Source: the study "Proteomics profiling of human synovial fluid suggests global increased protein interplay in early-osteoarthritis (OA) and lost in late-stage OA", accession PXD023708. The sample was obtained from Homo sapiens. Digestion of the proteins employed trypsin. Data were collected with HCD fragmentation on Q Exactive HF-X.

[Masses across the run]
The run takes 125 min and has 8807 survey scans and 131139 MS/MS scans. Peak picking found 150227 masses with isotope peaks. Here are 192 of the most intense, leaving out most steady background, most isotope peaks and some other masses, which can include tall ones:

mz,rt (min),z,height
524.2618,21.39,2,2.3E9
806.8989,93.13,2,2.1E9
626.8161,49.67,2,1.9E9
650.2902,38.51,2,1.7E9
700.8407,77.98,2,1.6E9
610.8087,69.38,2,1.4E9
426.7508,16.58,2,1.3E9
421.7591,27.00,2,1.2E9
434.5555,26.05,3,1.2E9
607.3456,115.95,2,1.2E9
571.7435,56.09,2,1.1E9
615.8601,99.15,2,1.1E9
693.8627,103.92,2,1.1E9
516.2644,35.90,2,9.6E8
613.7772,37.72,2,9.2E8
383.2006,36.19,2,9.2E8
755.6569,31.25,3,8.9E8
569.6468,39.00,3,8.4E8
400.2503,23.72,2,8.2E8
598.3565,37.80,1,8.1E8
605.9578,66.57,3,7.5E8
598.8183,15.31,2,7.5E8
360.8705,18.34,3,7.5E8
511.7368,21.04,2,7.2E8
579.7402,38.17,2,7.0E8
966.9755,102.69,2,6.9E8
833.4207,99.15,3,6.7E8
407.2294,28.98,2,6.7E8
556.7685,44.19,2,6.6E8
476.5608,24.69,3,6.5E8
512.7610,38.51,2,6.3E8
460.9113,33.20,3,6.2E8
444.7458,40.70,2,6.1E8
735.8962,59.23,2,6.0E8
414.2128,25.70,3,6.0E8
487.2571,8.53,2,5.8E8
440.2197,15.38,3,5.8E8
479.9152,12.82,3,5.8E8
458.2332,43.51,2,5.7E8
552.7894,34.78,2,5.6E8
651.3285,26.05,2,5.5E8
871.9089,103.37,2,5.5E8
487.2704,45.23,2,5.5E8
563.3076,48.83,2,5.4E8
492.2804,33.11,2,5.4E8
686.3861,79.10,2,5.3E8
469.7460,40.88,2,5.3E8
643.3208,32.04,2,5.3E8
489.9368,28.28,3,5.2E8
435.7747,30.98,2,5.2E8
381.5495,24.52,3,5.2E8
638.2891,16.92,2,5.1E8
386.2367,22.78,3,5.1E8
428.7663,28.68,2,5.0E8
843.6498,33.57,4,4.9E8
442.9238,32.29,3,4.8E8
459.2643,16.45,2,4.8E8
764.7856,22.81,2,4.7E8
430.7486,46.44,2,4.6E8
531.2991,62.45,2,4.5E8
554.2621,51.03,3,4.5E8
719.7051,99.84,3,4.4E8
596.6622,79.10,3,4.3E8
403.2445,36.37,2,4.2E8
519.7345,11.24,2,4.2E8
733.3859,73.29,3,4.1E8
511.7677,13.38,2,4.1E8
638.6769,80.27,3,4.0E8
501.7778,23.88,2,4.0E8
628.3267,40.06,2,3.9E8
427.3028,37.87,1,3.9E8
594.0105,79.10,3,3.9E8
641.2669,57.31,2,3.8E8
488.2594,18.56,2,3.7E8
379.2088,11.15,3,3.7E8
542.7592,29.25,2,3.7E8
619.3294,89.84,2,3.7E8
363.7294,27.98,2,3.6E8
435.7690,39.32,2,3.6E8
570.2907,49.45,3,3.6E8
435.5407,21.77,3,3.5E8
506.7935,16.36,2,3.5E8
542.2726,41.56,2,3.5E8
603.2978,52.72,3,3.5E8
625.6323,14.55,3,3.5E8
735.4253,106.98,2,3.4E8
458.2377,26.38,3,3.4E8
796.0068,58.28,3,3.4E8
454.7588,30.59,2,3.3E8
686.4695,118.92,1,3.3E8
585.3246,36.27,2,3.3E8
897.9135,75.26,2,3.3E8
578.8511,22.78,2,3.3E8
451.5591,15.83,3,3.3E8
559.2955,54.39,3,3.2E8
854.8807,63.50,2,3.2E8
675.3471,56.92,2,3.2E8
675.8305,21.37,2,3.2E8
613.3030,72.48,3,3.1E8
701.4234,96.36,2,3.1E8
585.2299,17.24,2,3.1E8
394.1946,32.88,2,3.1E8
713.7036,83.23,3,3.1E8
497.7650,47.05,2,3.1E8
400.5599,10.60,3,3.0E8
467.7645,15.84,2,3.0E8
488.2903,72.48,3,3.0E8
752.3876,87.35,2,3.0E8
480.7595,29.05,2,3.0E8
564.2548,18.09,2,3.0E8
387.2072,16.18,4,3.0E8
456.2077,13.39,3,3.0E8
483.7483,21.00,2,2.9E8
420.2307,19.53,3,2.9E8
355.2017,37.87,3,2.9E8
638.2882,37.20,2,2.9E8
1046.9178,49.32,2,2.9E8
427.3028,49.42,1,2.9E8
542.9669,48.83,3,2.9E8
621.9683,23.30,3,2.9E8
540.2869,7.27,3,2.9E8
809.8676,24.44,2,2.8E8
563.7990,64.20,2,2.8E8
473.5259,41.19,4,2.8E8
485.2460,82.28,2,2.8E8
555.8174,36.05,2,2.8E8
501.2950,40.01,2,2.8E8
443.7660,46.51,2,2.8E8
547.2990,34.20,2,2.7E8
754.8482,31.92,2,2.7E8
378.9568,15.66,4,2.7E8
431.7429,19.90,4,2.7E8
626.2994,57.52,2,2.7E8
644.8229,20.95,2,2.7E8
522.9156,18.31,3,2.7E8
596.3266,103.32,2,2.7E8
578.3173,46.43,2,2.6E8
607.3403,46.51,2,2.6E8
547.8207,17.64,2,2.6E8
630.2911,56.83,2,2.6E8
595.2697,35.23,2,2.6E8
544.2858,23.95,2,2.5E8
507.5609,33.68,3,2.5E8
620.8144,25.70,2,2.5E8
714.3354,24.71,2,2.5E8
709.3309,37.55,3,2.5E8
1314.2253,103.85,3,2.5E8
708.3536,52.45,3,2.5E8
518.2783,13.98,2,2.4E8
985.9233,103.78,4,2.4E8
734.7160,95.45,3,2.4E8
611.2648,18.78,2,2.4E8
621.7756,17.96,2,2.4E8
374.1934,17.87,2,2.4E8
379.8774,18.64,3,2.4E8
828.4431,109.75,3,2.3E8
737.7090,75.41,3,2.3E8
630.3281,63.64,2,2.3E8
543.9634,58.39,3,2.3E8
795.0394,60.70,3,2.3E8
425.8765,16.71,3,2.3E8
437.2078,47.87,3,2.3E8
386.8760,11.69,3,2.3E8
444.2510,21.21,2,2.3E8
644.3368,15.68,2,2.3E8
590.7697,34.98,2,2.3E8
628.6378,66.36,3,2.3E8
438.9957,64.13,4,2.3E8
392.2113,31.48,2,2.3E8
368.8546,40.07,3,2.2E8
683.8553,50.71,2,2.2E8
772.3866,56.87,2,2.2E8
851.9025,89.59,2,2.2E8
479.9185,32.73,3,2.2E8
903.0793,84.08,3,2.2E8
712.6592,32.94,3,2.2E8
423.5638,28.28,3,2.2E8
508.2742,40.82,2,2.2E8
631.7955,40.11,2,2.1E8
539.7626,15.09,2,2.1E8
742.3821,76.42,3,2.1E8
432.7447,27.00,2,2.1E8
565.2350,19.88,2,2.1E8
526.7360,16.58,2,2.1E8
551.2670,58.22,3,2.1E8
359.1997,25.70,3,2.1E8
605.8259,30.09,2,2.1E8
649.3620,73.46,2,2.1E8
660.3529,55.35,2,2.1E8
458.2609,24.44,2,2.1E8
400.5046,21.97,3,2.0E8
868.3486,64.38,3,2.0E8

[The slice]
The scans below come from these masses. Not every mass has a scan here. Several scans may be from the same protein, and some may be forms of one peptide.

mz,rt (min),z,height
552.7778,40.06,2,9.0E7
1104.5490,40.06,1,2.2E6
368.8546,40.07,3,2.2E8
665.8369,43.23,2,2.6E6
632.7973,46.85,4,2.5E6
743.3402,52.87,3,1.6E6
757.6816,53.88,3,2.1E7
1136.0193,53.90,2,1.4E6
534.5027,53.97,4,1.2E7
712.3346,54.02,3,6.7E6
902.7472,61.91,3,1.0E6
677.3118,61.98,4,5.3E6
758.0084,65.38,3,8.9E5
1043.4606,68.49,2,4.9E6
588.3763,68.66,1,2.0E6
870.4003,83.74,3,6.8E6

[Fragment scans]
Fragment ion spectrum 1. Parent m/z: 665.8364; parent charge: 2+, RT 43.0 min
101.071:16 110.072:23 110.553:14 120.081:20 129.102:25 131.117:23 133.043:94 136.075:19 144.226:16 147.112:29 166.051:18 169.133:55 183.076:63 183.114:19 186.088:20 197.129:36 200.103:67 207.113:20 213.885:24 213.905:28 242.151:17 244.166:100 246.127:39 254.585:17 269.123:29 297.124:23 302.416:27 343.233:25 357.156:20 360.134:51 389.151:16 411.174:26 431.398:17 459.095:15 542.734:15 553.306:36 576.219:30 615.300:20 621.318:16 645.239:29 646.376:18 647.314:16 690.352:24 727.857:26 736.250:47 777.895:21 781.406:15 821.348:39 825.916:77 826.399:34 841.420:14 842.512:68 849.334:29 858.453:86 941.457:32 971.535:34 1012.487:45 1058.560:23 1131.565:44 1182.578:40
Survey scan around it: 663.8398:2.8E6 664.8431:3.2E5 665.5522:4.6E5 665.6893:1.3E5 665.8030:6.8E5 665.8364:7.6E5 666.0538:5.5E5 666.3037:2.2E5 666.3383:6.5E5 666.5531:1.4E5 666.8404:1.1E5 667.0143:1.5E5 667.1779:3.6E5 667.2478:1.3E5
Peak labels: [(147.112, "y1 +K"), (244.166, "y2 +P"), (343.233, "y3 +V"), (858.453, "y8"), (971.535, "y9 +I"), (1131.565, "y10 +C[Carbamidomethyl]"), (200.103, "b2 +AQ"), (360.134, "b3 +C[Carbamidomethyl]"), (129.102, "y1-H2O"), (841.420, "y8-NH3"), (621.318, "y11-H2O^2"), (183.076, "b2-NH3"), (389.151, "internal-C[Carbamidomethyl]ID"), (101.071, "imm. Q"), (133.043, "imm. C(cam)")]
Proposed peptide: AQC[Carbamidomethyl]IDGTIEVPK, secure, 99%

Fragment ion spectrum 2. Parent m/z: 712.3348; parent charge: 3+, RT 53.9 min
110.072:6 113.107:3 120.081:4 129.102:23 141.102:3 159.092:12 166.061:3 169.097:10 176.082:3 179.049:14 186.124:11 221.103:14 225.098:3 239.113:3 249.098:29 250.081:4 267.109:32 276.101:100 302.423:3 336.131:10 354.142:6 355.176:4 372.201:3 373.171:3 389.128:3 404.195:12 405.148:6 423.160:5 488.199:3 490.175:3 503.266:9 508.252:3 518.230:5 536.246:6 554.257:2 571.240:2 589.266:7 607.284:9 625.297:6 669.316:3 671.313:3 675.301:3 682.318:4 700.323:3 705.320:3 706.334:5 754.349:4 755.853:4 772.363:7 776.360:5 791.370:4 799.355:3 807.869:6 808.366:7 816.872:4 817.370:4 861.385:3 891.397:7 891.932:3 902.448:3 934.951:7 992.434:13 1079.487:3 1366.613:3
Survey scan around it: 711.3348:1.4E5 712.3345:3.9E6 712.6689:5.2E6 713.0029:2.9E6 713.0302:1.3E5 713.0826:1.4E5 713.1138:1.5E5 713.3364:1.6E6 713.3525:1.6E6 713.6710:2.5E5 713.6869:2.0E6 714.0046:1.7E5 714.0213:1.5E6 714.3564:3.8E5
Peak labels: [(179.049, "y1 +C[Carbamidomethyl]"), (276.101, "y2 +P"), (404.195, "y3 +K"), (503.266, "y4 +V"), (705.320, "y6 +SD"), (776.360, "y7 +A"), (891.397, "y8 +D"), (992.434, "y9 +T"), (682.318, "y11^2 +WK[Carbamidomethyl]"), (755.853, "y12^2 +F"), (791.370, "y13^2 +A"), (934.951, "y16^2 +SSL"), (669.316, "y17^3 +H"), (267.109, "b2 +EH"), (354.142, "b3 +S"), (554.257, "b5 +SL"), (625.297, "b6 +A"), (772.363, "b7 +F"), (816.872, "b14^2"), (249.098, "b2-H2O"), (336.131, "b3-H2O"), (423.160, "b4-H2O"), (536.246, "b5-H2O"), (607.284, "b6-H2O"), (754.349, "b7-H2O"), (671.313, "b11-H2O^2"), (807.869, "b14-H2O^2"), (808.366, "b14-NH3^2"), (239.113, "a2"), (706.334, "parent-H2O^3"), (225.098, "internal-HS"), (372.201, "internal-WK[Carbamidomethyl]"), (373.171, "internal-ASDV"), (389.128, "internal-DASD"), (110.072, "imm. H"), (120.081, "imm. F"), (159.092, "imm. W"), (817.370, "b14^2+i")]
Proposed peptide: EHSSLAFWK[Carbamidomethyl]TDASDVKPC[Carbamidomethyl], favoured, 75%; other, outside chance, 25%

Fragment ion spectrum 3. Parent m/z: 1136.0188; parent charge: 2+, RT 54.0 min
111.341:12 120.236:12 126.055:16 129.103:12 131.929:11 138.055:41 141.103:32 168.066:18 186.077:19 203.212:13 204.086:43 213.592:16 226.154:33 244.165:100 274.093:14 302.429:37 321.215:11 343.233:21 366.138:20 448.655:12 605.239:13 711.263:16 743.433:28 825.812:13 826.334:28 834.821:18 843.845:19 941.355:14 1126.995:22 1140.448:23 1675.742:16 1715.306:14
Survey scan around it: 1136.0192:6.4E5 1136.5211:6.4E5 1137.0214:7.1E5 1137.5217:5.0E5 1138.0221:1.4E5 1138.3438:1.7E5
Peak labels: [(244.165, "y2 +PK"), (343.233, "y3 +V"), (743.433, "y7"), (826.334, "b6"), (941.355, "b7 +D"), (1140.448, "b9 +AQ"), (843.845, "b14^2"), (129.103, "y1-H2O"), (226.154, "y2-H2O"), (834.821, "b14-H2O^2"), (1126.995, "parent-H2O^2")]
Proposed peptide: K[Carbamidomethyl]C[Carbamidomethyl]SYTEDAQC[Carbamidomethyl]IDGTIEVPK, outside chance, 20%; KC[Carbamidomethyl]SYTE[Carbamidomethyl]DAQC[Carbamidomethyl]IDGTIEVPK, outside chance, 15%; other, favoured, 65%

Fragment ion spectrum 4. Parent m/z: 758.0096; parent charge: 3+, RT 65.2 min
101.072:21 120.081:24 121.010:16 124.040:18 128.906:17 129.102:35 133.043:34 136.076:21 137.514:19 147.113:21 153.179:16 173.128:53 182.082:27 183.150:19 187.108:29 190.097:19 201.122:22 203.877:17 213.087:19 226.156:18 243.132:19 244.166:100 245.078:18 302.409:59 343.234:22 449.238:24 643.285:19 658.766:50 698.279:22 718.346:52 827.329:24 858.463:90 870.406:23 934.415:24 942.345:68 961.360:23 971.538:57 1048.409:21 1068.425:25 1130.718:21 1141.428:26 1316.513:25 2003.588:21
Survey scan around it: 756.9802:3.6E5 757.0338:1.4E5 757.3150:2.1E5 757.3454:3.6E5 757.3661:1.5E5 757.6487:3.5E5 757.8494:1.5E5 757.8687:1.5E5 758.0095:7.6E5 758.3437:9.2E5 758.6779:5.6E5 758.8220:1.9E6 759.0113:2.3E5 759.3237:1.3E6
Compared with scan 1, this peptide measures about 941.35 Da heavier. Recurring here: that scan's y1, y2, y3, y8 and y9.
Peak labels: [(147.113, "y1 +K"), (244.166, "y2 +P"), (343.234, "y3 +V"), (858.463, "y8"), (971.538, "y9 +I"), (698.279, "b5"), (827.329, "b6 +E"), (942.345, "b7 +D"), (129.102, "y1-H2O"), (226.156, "y2-H2O"), (101.072, "imm. Q"), (133.043, "imm. C(cam)"), (136.076, "imm. Y")]
Proposed peptide: K[Carboxymethyl]C[Carbamidomethyl]SYTEDAQC[Carbamidomethyl]IDGTIEVPK, favoured, 75%; other, outside chance, 25%

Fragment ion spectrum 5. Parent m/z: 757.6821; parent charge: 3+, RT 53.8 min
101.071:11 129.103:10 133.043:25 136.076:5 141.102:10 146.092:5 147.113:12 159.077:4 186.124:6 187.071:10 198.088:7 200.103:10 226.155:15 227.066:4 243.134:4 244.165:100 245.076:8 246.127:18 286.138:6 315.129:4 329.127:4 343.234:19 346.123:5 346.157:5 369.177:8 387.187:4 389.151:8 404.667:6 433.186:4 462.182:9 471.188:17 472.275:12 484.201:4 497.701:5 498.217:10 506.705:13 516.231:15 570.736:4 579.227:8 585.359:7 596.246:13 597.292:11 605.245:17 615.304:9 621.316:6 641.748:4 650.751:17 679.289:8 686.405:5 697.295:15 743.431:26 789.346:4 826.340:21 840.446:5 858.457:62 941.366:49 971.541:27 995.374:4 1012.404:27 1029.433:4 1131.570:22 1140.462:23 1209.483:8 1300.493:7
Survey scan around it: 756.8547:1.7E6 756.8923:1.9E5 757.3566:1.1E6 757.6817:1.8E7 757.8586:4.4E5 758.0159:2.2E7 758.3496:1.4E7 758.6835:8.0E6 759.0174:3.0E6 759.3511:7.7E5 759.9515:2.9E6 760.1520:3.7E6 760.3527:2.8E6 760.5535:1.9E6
Peak labels: [(147.113, "y1 +K"), (244.165, "y2 +P"), (343.234, "y3 +V"), (472.275, "y4 +E"), (585.359, "y5 +I"), (686.405, "y6 +T"), (743.431, "y7 +G"), (858.457, "y8 +D"), (971.541, "y9 +I"), (1131.570, "y10 +C[Carbamidomethyl]"), (346.157, "b2 +K[Carbamidomethyl]C[Carbamidomethyl]"), (433.186, "b3 +S"), (596.246, "b4 +Y"), (697.295, "b5 +T"), (826.340, "b6 +E"), (941.366, "b7 +D"), (471.188, "b7^2"), (1012.404, "b8 +A"), (506.705, "b8^2"), (1140.462, "b9 +Q"), (570.736, "b9^2"), (1300.493, "b10 +C[Carbamidomethyl]"), (650.751, "b10^2"), (129.103, "y1-H2O"), (226.155, "y2-H2O"), (840.446, "y8-H2O"), (621.316, "y11-H2O^2"), (329.127, "b2-NH3"), (579.227, "b4-NH3"), (679.289, "b5-H2O"), (404.667, "b6-H2O^2"), (462.182, "b7-H2O^2"), (995.374, "b8-NH3"), (497.701, "b8-H2O^2"), (641.748, "b10-H2O^2"), (159.077, "internal-GT"), (187.071, "internal-DA"), (200.103, "internal-AQ"), (227.066, "internal-ED-H2O"), (243.134, "internal-IE"), (245.076, "internal-ED"), (286.138, "internal-IDG"), (315.129, "internal-DAQ"), (346.123, "internal-TED"), (387.187, "internal-IDGT"), (389.151, "internal-C[Carbamidomethyl]ID"), (101.071, "imm. Q"), (133.043, "imm. C(cam)"), (136.076, "imm. Y")]
Proposed peptide: K[Carbamidomethyl]C[Carbamidomethyl]SYTEDAQC[Carbamidomethyl]IDGTIEVPK, uncertain, 45%; [Carbamidomethyl]-KC[Carbamidomethyl]SYTEDAQC[Carbamidomethyl]IDGTIEVPK, uncertain, 45%

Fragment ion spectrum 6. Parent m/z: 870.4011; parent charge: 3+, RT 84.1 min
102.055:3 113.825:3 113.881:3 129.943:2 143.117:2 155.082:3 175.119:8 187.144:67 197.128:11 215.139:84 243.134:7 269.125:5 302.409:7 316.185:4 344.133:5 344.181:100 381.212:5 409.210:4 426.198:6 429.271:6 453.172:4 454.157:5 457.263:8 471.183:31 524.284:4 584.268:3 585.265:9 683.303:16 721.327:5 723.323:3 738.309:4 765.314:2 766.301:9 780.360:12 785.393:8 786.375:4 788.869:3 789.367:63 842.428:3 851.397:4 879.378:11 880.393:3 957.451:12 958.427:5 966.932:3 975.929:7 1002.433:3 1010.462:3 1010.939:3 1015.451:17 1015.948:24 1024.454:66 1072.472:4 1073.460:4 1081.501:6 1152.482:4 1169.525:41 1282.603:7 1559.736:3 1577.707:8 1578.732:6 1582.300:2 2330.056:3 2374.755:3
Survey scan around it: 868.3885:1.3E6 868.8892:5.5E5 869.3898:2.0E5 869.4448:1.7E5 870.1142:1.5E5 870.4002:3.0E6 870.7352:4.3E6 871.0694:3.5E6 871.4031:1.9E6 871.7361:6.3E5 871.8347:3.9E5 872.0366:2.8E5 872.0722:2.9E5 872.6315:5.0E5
Peak labels: none made
Proposed peptide: unidentified

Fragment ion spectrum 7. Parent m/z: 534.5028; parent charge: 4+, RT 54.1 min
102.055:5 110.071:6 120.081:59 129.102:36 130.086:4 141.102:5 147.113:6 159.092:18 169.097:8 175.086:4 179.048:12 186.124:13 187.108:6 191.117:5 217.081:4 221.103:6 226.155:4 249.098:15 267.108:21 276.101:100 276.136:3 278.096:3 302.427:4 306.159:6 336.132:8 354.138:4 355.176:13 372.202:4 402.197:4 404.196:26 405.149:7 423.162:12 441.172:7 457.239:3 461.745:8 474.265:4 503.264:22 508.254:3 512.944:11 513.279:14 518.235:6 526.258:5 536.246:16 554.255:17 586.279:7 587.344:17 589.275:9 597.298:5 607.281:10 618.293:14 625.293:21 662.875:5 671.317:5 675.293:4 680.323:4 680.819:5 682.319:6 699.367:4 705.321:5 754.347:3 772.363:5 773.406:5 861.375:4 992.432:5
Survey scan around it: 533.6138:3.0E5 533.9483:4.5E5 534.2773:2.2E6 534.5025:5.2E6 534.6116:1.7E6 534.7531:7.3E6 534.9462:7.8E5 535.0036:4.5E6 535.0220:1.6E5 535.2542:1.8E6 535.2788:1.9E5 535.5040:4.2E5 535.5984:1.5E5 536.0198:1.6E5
Peak labels: [(179.048, "y1 +C[Carbamidomethyl]"), (276.101, "y2 +P"), (404.196, "y3 +K"), (503.264, "y4 +V"), (618.293, "y5 +D"), (705.321, "y6 +S"), (992.432, "y9 +TDA"), (589.275, "y10^2 +K[Carbamidomethyl]"), (682.319, "y11^2 +W"), (267.108, "b2 +EH"), (354.138, "b3 +S"), (441.172, "b4 +S"), (554.255, "b5 +L"), (625.293, "b6 +A"), (772.363, "b7 +F"), (680.323, "b11^2"), (249.098, "b2-H2O"), (336.132, "b3-H2O"), (423.162, "b4-H2O"), (536.246, "b5-H2O"), (607.281, "b6-H2O"), (754.347, "b7-H2O"), (671.317, "b11-H2O^2"), (102.055, "a1"), (526.258, "a5"), (597.298, "a6"), (217.081, "internal-TD"), (226.155, "internal-KP"), (372.202, "internal-WK[Carbamidomethyl]"), (402.197, "internal-K[Carbamidomethyl]TD"), (110.071, "imm. H"), (120.081, "imm. F"), (159.092, "imm. W"), (680.819, "b11^2+i")]
Proposed peptide: EHSSLAFWK[Carbamidomethyl]TDASDVKPC[Carbamidomethyl], favoured, 75%; other, outside chance, 25%

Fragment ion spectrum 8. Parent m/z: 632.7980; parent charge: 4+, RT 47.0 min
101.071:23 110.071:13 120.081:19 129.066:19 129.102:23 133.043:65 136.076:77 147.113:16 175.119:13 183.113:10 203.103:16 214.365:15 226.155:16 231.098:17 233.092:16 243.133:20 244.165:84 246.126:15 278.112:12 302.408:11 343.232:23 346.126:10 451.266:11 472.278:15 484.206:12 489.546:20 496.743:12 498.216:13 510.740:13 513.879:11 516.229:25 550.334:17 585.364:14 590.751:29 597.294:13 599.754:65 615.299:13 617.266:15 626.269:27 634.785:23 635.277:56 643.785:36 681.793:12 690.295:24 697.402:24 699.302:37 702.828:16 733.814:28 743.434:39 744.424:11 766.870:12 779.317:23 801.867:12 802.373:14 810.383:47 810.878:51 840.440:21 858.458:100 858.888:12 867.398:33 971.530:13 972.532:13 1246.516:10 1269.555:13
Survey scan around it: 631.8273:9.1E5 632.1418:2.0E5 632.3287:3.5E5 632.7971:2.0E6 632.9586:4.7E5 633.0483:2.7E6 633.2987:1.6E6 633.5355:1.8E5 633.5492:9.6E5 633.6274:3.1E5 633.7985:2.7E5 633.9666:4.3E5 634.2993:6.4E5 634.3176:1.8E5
Peak labels: [(147.113, "y1 +K"), (244.165, "y2 +P"), (343.232, "y3 +V"), (472.278, "y4 +E"), (585.364, "y5 +I"), (743.434, "y7 +GT"), (858.458, "y8 +D"), (971.530, "y9 +I"), (599.754, "b9^2"), (1269.555, "b10 +A"), (635.277, "b10^2"), (699.302, "b11^2 +Q"), (779.317, "b12^2 +C[Carbamidomethyl]"), (129.102, "y1-H2O"), (226.155, "y2-H2O"), (840.440, "y8-H2O"), (590.751, "b9-H2O^2"), (626.269, "b10-H2O^2"), (690.295, "b11-H2O^2"), (203.103, "internal-TE-CO"), (231.098, "internal-TE"), (243.133, "internal-IE"), (346.126, "internal-TED"), (101.071, "imm. Q"), (133.043, "imm. C(cam)"), (136.076, "imm. Y"), (972.532, "y9+i")]
Proposed peptide: EK[Carbamidomethyl]KC[Carbamidomethyl]SYTEDAQC[Carbamidomethyl]IDGTIEVPK, outside chance, 30%; EKK[Carbamidomethyl]C[Carbamidomethyl]SYTEDAQC[Carbamidomethyl]IDGTIEVPK, outside chance, 25%; EKKC[Carbamidomethyl]SYTE[Carbamidomethyl]DAQC[Carbamidomethyl]IDGTIEVPK, outside chance, 5%; other, uncertain, 40%

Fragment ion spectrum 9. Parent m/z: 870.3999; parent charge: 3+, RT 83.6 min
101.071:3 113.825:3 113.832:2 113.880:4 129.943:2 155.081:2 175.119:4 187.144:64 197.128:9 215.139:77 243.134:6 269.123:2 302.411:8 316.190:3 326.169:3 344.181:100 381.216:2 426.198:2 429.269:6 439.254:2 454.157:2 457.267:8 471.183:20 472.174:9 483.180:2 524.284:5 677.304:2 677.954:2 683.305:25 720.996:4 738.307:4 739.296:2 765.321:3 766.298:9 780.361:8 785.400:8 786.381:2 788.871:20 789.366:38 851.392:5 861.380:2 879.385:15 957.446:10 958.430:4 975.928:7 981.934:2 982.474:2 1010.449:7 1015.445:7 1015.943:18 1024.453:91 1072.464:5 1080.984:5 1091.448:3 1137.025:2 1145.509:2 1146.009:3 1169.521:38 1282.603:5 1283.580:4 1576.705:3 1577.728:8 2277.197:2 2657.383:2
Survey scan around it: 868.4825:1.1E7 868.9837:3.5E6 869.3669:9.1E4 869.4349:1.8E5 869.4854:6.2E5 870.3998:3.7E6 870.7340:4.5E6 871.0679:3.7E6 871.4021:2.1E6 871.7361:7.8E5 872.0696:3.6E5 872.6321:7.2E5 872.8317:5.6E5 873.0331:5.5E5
Peak labels: [(738.307, "y7"), (851.392, "y8 +L"), (426.198, "y8^2"), (471.183, "b4"), (879.385, "b15^2"), (1146.009, "b20^2"), (1010.449, "y18-NH3^2"), (101.071, "imm. Q")]
Proposed peptide: GYSYTLQKNNGESWELM[Oxidation]DSAGNK via the M+1 peak, outside chance, 35%; other, favoured, 65%

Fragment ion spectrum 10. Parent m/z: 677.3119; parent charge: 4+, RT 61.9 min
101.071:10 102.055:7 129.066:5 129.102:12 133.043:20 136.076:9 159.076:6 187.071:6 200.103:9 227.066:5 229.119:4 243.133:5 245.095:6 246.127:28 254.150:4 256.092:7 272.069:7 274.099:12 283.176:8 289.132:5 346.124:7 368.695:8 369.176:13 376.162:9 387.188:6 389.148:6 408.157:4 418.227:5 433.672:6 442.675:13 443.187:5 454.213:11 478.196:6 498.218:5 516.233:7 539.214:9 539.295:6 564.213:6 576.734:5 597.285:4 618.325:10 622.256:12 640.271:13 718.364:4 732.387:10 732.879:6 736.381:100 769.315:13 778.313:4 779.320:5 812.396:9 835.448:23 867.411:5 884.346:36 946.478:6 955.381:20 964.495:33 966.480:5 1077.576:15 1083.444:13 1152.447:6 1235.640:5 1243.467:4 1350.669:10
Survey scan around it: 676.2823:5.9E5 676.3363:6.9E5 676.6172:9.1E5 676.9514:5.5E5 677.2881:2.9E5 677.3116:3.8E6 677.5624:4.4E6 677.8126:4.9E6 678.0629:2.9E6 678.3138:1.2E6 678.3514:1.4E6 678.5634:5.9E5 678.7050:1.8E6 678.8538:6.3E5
Peak labels: [(454.213, "y3 +C[Carbamidomethyl]FK"), (736.381, "y5 +PK[Carbamidomethyl]"), (368.695, "y5^2"), (246.127, "y5^3"), (835.448, "y6 +V"), (418.227, "y6^2"), (964.495, "y7 +E"), (1077.576, "y8 +I"), (539.295, "y8^2"), (1235.640, "y10 +GT"), (618.325, "y10^2"), (1350.669, "y11 +D"), (732.387, "y12^2 +I"), (812.396, "y13^2 +C[Carbamidomethyl]"), (289.132, "b2 +KC[Carbamidomethyl]"), (376.162, "b3 +S"), (640.271, "b5 +YT"), (769.315, "b6 +E"), (884.346, "b7 +D"), (442.675, "b7^2"), (955.381, "b8 +A"), (478.196, "b8^2"), (1083.444, "b9 +Q"), (1243.467, "b10 +C[Carbamidomethyl]"), (129.102, "y1-H2O"), (946.478, "y7-H2O"), (867.411, "y14-H2O^2"), (622.256, "b5-H2O"), (433.672, "b7-H2O^2"), (159.076, "internal-GT"), (187.071, "internal-DA"), (200.103, "internal-AQ"), (229.119, "internal-ID"), (243.133, "internal-IE"), (283.176, "internal-PK[Carbamidomethyl]"), (346.124, "internal-TED"), (387.188, "internal-IDGT"), (389.148, "internal-C[Carbamidomethyl]ID"), (101.071, "imm. Q"), (102.055, "imm. E"), (133.043, "imm. C(cam)"), (136.076, "imm. Y")]
Proposed peptide: KC[Carbamidomethyl]SYTEDAQC[Carbamidomethyl]IDGTIEVPK[Carbamidomethyl]C[Carbamidomethyl]FK, favoured, 75%; other, outside chance, 25%

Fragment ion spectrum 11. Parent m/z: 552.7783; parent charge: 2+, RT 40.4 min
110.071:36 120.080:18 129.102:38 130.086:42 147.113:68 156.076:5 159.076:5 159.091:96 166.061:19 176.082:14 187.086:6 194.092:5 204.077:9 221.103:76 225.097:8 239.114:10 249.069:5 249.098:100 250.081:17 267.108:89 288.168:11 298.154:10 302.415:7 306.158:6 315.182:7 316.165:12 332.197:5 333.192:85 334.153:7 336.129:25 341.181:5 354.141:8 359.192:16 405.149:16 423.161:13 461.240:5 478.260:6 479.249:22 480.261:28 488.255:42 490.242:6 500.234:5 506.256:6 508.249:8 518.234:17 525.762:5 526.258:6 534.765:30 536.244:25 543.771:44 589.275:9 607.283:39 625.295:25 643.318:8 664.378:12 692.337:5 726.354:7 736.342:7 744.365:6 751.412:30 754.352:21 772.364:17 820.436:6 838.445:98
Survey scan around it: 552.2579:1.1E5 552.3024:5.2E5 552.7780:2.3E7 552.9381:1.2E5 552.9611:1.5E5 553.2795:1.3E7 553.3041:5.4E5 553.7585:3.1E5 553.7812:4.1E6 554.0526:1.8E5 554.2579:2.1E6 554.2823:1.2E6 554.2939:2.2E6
Peak labels: [(147.113, "y1 +K"), (333.192, "y2 +W"), (480.261, "y3 +F"), (664.378, "y5 +LA"), (751.412, "y6 +S"), (838.445, "y7 +S"), (488.255, "y8^2 +H"), (267.108, "b2 +EH"), (354.141, "b3 +S"), (625.295, "b6 +SLA"), (772.364, "b7 +F"), (129.102, "y1-H2O"), (130.086, "y1-NH3"), (315.182, "y2-H2O"), (316.165, "y2-NH3"), (820.436, "y7-H2O"), (479.249, "y8-H2O^2"), (249.098, "b2-H2O"), (336.129, "b3-H2O"), (423.161, "b4-H2O"), (536.244, "b5-H2O"), (607.283, "b6-H2O"), (754.352, "b7-H2O"), (239.114, "a2"), (744.365, "a7"), (543.771, "parent-H2O^2"), (225.097, "internal-HS"), (306.158, "internal-FW-CO"), (332.197, "internal-LAF"), (334.153, "internal-FW"), (359.192, "internal-SSLA"), (110.071, "imm. H"), (120.080, "imm. F"), (159.091, "imm. W")]
Proposed peptide: EHSSLAFWK, secure, 99%

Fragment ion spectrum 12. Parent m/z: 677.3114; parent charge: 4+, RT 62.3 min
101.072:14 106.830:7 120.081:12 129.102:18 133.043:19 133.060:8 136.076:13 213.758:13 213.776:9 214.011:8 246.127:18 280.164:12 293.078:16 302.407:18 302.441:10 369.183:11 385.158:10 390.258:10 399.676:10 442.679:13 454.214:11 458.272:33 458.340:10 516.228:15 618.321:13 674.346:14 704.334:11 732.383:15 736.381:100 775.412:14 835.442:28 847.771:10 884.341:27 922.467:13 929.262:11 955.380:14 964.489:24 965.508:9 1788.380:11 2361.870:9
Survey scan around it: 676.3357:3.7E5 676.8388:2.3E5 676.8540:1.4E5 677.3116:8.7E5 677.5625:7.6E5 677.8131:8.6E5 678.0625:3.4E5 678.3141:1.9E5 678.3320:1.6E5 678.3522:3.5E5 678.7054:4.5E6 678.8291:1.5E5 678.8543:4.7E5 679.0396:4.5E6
Peak labels: [(454.214, "y3 +C[Carbamidomethyl]FK"), (736.381, "y5 +PK[Carbamidomethyl]"), (246.127, "y5^3"), (835.442, "y6 +V"), (964.489, "y7 +E"), (618.321, "y10^2 +GTI"), (732.383, "y12^2 +ID"), (385.158, "b6^2"), (884.341, "b7 +D"), (442.679, "b7^2"), (955.380, "b8 +A"), (129.102, "y1-H2O"), (101.072, "imm. Q"), (120.081, "imm. F"), (133.043, "imm. C(cam)"), (136.076, "imm. Y")]
Proposed peptide: KC[Carbamidomethyl]SYTEDAQC[Carbamidomethyl]IDGTIEVPK[Carbamidomethyl]C[Carbamidomethyl]FK, uncertain, 40%; other, uncertain, 60%

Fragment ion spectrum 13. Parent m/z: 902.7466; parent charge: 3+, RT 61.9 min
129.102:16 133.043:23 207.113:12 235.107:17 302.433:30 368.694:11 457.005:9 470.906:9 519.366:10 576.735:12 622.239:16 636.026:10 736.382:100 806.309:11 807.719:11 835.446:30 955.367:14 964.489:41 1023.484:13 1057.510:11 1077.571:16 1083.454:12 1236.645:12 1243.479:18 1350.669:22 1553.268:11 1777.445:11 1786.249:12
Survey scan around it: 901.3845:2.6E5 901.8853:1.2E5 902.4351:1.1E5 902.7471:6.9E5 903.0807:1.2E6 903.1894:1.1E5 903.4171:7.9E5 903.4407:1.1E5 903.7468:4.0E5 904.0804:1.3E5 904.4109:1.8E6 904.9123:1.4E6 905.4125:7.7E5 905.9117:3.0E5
Peak labels: [(736.382, "y5"), (368.694, "y5^2"), (835.446, "y6 +V"), (964.489, "y7 +E"), (1077.571, "y8 +I"), (1350.669, "y11 +DGT"), (955.367, "b8"), (1083.454, "b9 +Q"), (1243.479, "b10 +C[Carbamidomethyl]"), (622.239, "b10^2"), (129.102, "y1-H2O"), (133.043, "imm. C(cam)")]
Proposed peptide: KC[Carbamidomethyl]SYTEDAQC[Carbamidomethyl]IDGTIEVPK[Carbamidomethyl]C[Carbamidomethyl]FK, outside chance, 35%; other, favoured, 65%

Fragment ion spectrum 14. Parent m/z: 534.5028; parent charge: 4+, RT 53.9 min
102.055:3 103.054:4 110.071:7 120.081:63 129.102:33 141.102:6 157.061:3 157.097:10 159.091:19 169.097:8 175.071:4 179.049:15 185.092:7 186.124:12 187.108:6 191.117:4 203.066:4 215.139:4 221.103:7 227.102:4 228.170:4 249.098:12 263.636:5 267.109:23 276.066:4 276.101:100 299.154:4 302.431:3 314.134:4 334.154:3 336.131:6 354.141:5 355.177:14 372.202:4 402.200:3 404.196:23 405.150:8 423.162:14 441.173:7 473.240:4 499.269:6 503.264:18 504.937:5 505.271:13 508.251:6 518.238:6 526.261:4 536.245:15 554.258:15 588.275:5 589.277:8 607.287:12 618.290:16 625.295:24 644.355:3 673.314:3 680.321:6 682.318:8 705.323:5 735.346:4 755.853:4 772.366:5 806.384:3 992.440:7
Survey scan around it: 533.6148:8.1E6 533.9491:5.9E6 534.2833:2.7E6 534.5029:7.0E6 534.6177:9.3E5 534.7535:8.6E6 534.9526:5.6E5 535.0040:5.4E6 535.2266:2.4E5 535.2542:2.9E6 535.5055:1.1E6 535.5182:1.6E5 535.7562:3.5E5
Relative to scan 11, the neutral mass is about 1030.44 Da heavier. Recurring here: that scan's b2, b3, b6 and b7.
Peak labels: [(179.049, "y1 +C[Carbamidomethyl]"), (276.101, "y2 +P"), (404.196, "y3 +K"), (503.264, "y4 +V"), (618.290, "y5 +D"), (705.323, "y6 +S"), (992.440, "y9 +TDA"), (589.277, "y10^2 +K[Carbamidomethyl]"), (682.318, "y11^2 +W"), (755.853, "y12^2 +F"), (267.109, "b2 +EH"), (354.141, "b3 +S"), (441.173, "b4 +S"), (554.258, "b5 +L"), (625.295, "b6 +A"), (772.366, "b7 +F"), (680.321, "b11^2"), (673.314, "y11-H2O^2"), (249.098, "b2-H2O"), (336.131, "b3-H2O"), (423.162, "b4-H2O"), (536.245, "b5-H2O"), (607.287, "b6-H2O"), (102.055, "a1"), (526.261, "a5"), (157.061, "internal-SS-H2O"), (175.071, "internal-SS"), (203.066, "internal-SD"), (228.170, "internal-VK"), (334.154, "internal-FW"), (372.202, "internal-WK[Carbamidomethyl]"), (402.200, "internal-K[Carbamidomethyl]TD"), (588.275, "internal-WK[Carbamidomethyl]TD"), (110.071, "imm. H"), (120.081, "imm. F"), (159.091, "imm. W")]
Proposed peptide: EHSSLAFWK[Carbamidomethyl]TDASDVKPC[Carbamidomethyl], probable, 90%

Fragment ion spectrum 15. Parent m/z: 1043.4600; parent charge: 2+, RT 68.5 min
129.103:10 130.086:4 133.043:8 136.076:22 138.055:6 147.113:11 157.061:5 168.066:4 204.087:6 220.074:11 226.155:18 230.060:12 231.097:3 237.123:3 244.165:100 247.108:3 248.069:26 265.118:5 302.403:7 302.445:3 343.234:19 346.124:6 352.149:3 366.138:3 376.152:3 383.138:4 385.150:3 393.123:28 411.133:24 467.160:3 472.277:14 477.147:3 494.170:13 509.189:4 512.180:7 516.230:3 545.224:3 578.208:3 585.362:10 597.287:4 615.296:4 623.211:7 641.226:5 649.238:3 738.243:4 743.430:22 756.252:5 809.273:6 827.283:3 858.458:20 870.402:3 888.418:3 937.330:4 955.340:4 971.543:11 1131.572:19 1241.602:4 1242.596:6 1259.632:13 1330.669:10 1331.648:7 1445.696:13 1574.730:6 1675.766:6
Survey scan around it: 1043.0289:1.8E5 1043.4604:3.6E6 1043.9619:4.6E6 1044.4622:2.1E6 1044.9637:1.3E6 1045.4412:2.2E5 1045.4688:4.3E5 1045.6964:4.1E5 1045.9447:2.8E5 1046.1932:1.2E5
Relative to scan 1, the neutral mass is about 755.25 Da heavier. Recurring here: scan 1's y1, y2, y3, y8, y9 and y10. Moved by the same mass: that scan's b2 to 955.340 (b8 here).
Peak labels: [(147.113, "y1 +K"), (244.165, "y2 +P"), (343.234, "y3 +V"), (472.277, "y4 +E"), (585.362, "y5 +I"), (743.430, "y7 +GT"), (858.458, "y8 +D"), (971.543, "y9 +I"), (1131.572, "y10 +C[Carbamidomethyl]"), (1259.632, "y11 +Q"), (1330.669, "y12 +A"), (1445.696, "y13 +D"), (1574.730, "y14 +E"), (248.069, "b2 +C[Carbamidomethyl]S"), (411.133, "b3 +Y"), (512.180, "b4 +T"), (641.226, "b5 +E"), (756.252, "b6 +D"), (827.283, "b7 +A"), (955.340, "b8 +Q"), (129.103, "y1-H2O"), (130.086, "y1-NH3"), (226.155, "y2-H2O"), (1242.596, "y11-NH3"), (230.060, "b2-H2O"), (393.123, "b3-H2O"), (494.170, "b4-H2O"), (623.211, "b5-H2O"), (738.243, "b6-H2O"), (809.273, "b7-H2O"), (937.330, "b8-H2O"), (133.043, "a1"), (220.074, "a2"), (383.138, "a3"), (231.097, "internal-TE"), (237.123, "internal-YT-CO"), (247.108, "internal-YT-H2O"), (265.118, "internal-YT"), (346.124, "internal-TED"), (352.149, "internal-SYT"), (509.189, "internal-YTED"), (136.076, "imm. Y")]
Proposed peptide: C[Carbamidomethyl]SYTEDAQC[Carbamidomethyl]IDGTIEVPK, secure, 99%

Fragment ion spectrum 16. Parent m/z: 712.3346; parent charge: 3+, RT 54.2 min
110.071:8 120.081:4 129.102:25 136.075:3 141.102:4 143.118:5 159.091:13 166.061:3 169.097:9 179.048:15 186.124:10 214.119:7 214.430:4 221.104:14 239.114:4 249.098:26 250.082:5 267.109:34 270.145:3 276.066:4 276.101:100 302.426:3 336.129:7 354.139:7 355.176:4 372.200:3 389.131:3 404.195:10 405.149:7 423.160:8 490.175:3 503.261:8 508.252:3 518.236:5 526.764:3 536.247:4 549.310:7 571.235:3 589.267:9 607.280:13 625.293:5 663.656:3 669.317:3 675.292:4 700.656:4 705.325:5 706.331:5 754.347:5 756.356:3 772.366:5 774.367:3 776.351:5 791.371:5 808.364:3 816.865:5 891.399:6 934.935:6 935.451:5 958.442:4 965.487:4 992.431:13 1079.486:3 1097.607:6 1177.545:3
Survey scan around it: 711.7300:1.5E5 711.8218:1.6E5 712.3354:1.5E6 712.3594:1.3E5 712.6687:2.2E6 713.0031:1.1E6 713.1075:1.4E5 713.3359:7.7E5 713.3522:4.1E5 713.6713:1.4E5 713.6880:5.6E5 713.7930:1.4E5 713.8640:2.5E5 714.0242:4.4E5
Same neutral mass as scan 14, at another charge and at about the same time. Shared peaks include scan 14's b6, b7, y1, y2, y3, y4, y6 and y9.
Peak labels: [(179.048, "y1 +C[Carbamidomethyl]"), (276.101, "y2 +P"), (404.195, "y3 +K"), (503.261, "y4 +V"), (705.325, "y6 +SD"), (776.351, "y7 +A"), (992.431, "y9 +TD"), (1177.545, "y10 +K[Carbamidomethyl]"), (791.371, "y13^2 +AFW"), (934.935, "y16^2 +SSL"), (669.317, "y17^3 +H"), (267.109, "b2 +EH"), (354.139, "b3 +S"), (625.293, "b6 +SLA"), (772.366, "b7 +F"), (958.442, "b8 +W"), (816.865, "b14^2"), (249.098, "b2-H2O"), (336.129, "b3-H2O"), (423.160, "b4-H2O"), (536.247, "b5-H2O"), (607.280, "b6-H2O"), (754.347, "b7-H2O"), (808.364, "b14-NH3^2"), (239.114, "a2"), (706.331, "parent-H2O^3"), (372.200, "internal-WK[Carbamidomethyl]"), (389.131, "internal-DASD"), (110.071, "imm. H"), (120.081, "imm. F"), (159.091, "imm. W")]
Proposed peptide: EHSSLAFWK[Carbamidomethyl]TDASDVKPC[Carbamidomethyl], probable, 90%

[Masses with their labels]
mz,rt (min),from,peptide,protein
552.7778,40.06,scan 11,EHSSLAFWK,APOH
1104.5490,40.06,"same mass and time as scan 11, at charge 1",EHSSLAFWK,APOH
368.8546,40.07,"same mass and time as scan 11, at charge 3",EHSSLAFWK,APOH
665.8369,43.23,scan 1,AQC[Carbamidomethyl]IDGTIEVPK,APOH
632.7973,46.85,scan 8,EK[Carbamidomethyl]KC[Carbamidomethyl]SYTEDAQC[Carbamidomethyl]IDGTIEVPK (only a guess),"APOH, if the peptide is right"
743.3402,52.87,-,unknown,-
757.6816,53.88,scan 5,K[Carbamidomethyl]C[Carbamidomethyl]SYTEDAQC[Carbamidomethyl]IDGTIEVPK (site uncertain),APOH
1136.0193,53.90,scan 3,K[Carbamidomethyl]C[Carbamidomethyl]SYTEDAQC[Carbamidomethyl]IDGTIEVPK (only a guess),"APOH, if the peptide is right"
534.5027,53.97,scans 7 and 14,EHSSLAFWK[Carbamidomethyl]TDASDVKPC[Carbamidomethyl],APOH
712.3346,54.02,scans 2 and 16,EHSSLAFWK[Carbamidomethyl]TDASDVKPC[Carbamidomethyl],APOH
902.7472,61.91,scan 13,KC[Carbamidomethyl]SYTEDAQC[Carbamidomethyl]IDGTIEVPK[Carbamidomethyl]C[Carbamidomethyl]FK (only a guess),"APOH, if the peptide is right"
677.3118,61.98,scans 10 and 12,KC[Carbamidomethyl]SYTEDAQC[Carbamidomethyl]IDGTIEVPK[Carbamidomethyl]C[Carbamidomethyl]FK (uncertain),"APOH, if the peptide is right"
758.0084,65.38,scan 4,K[Carboxymethyl]C[Carbamidomethyl]SYTEDAQC[Carbamidomethyl]IDGTIEVPK (uncertain),"APOH, if the peptide is right"
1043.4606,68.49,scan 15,C[Carbamidomethyl]SYTEDAQC[Carbamidomethyl]IDGTIEVPK,APOH
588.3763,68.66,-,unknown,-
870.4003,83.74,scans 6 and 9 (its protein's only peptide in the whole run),GYSYTLQKNNGESWELM[Oxidation]DSAGNK via the M+1 peak (only a guess),"PPL, if the peptide is right (rests on one peptide)"

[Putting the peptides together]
- Scans 1, 5, 11, 14, 15 and 16: 5 peptides of Beta-2-glycoprotein 1 (APOH, P02749). These scans cover residues 306-324 and 328-345 of its 345 residues. Scans 2, 3, 4, 7, 8, 10, 12 and 13 may belong here too.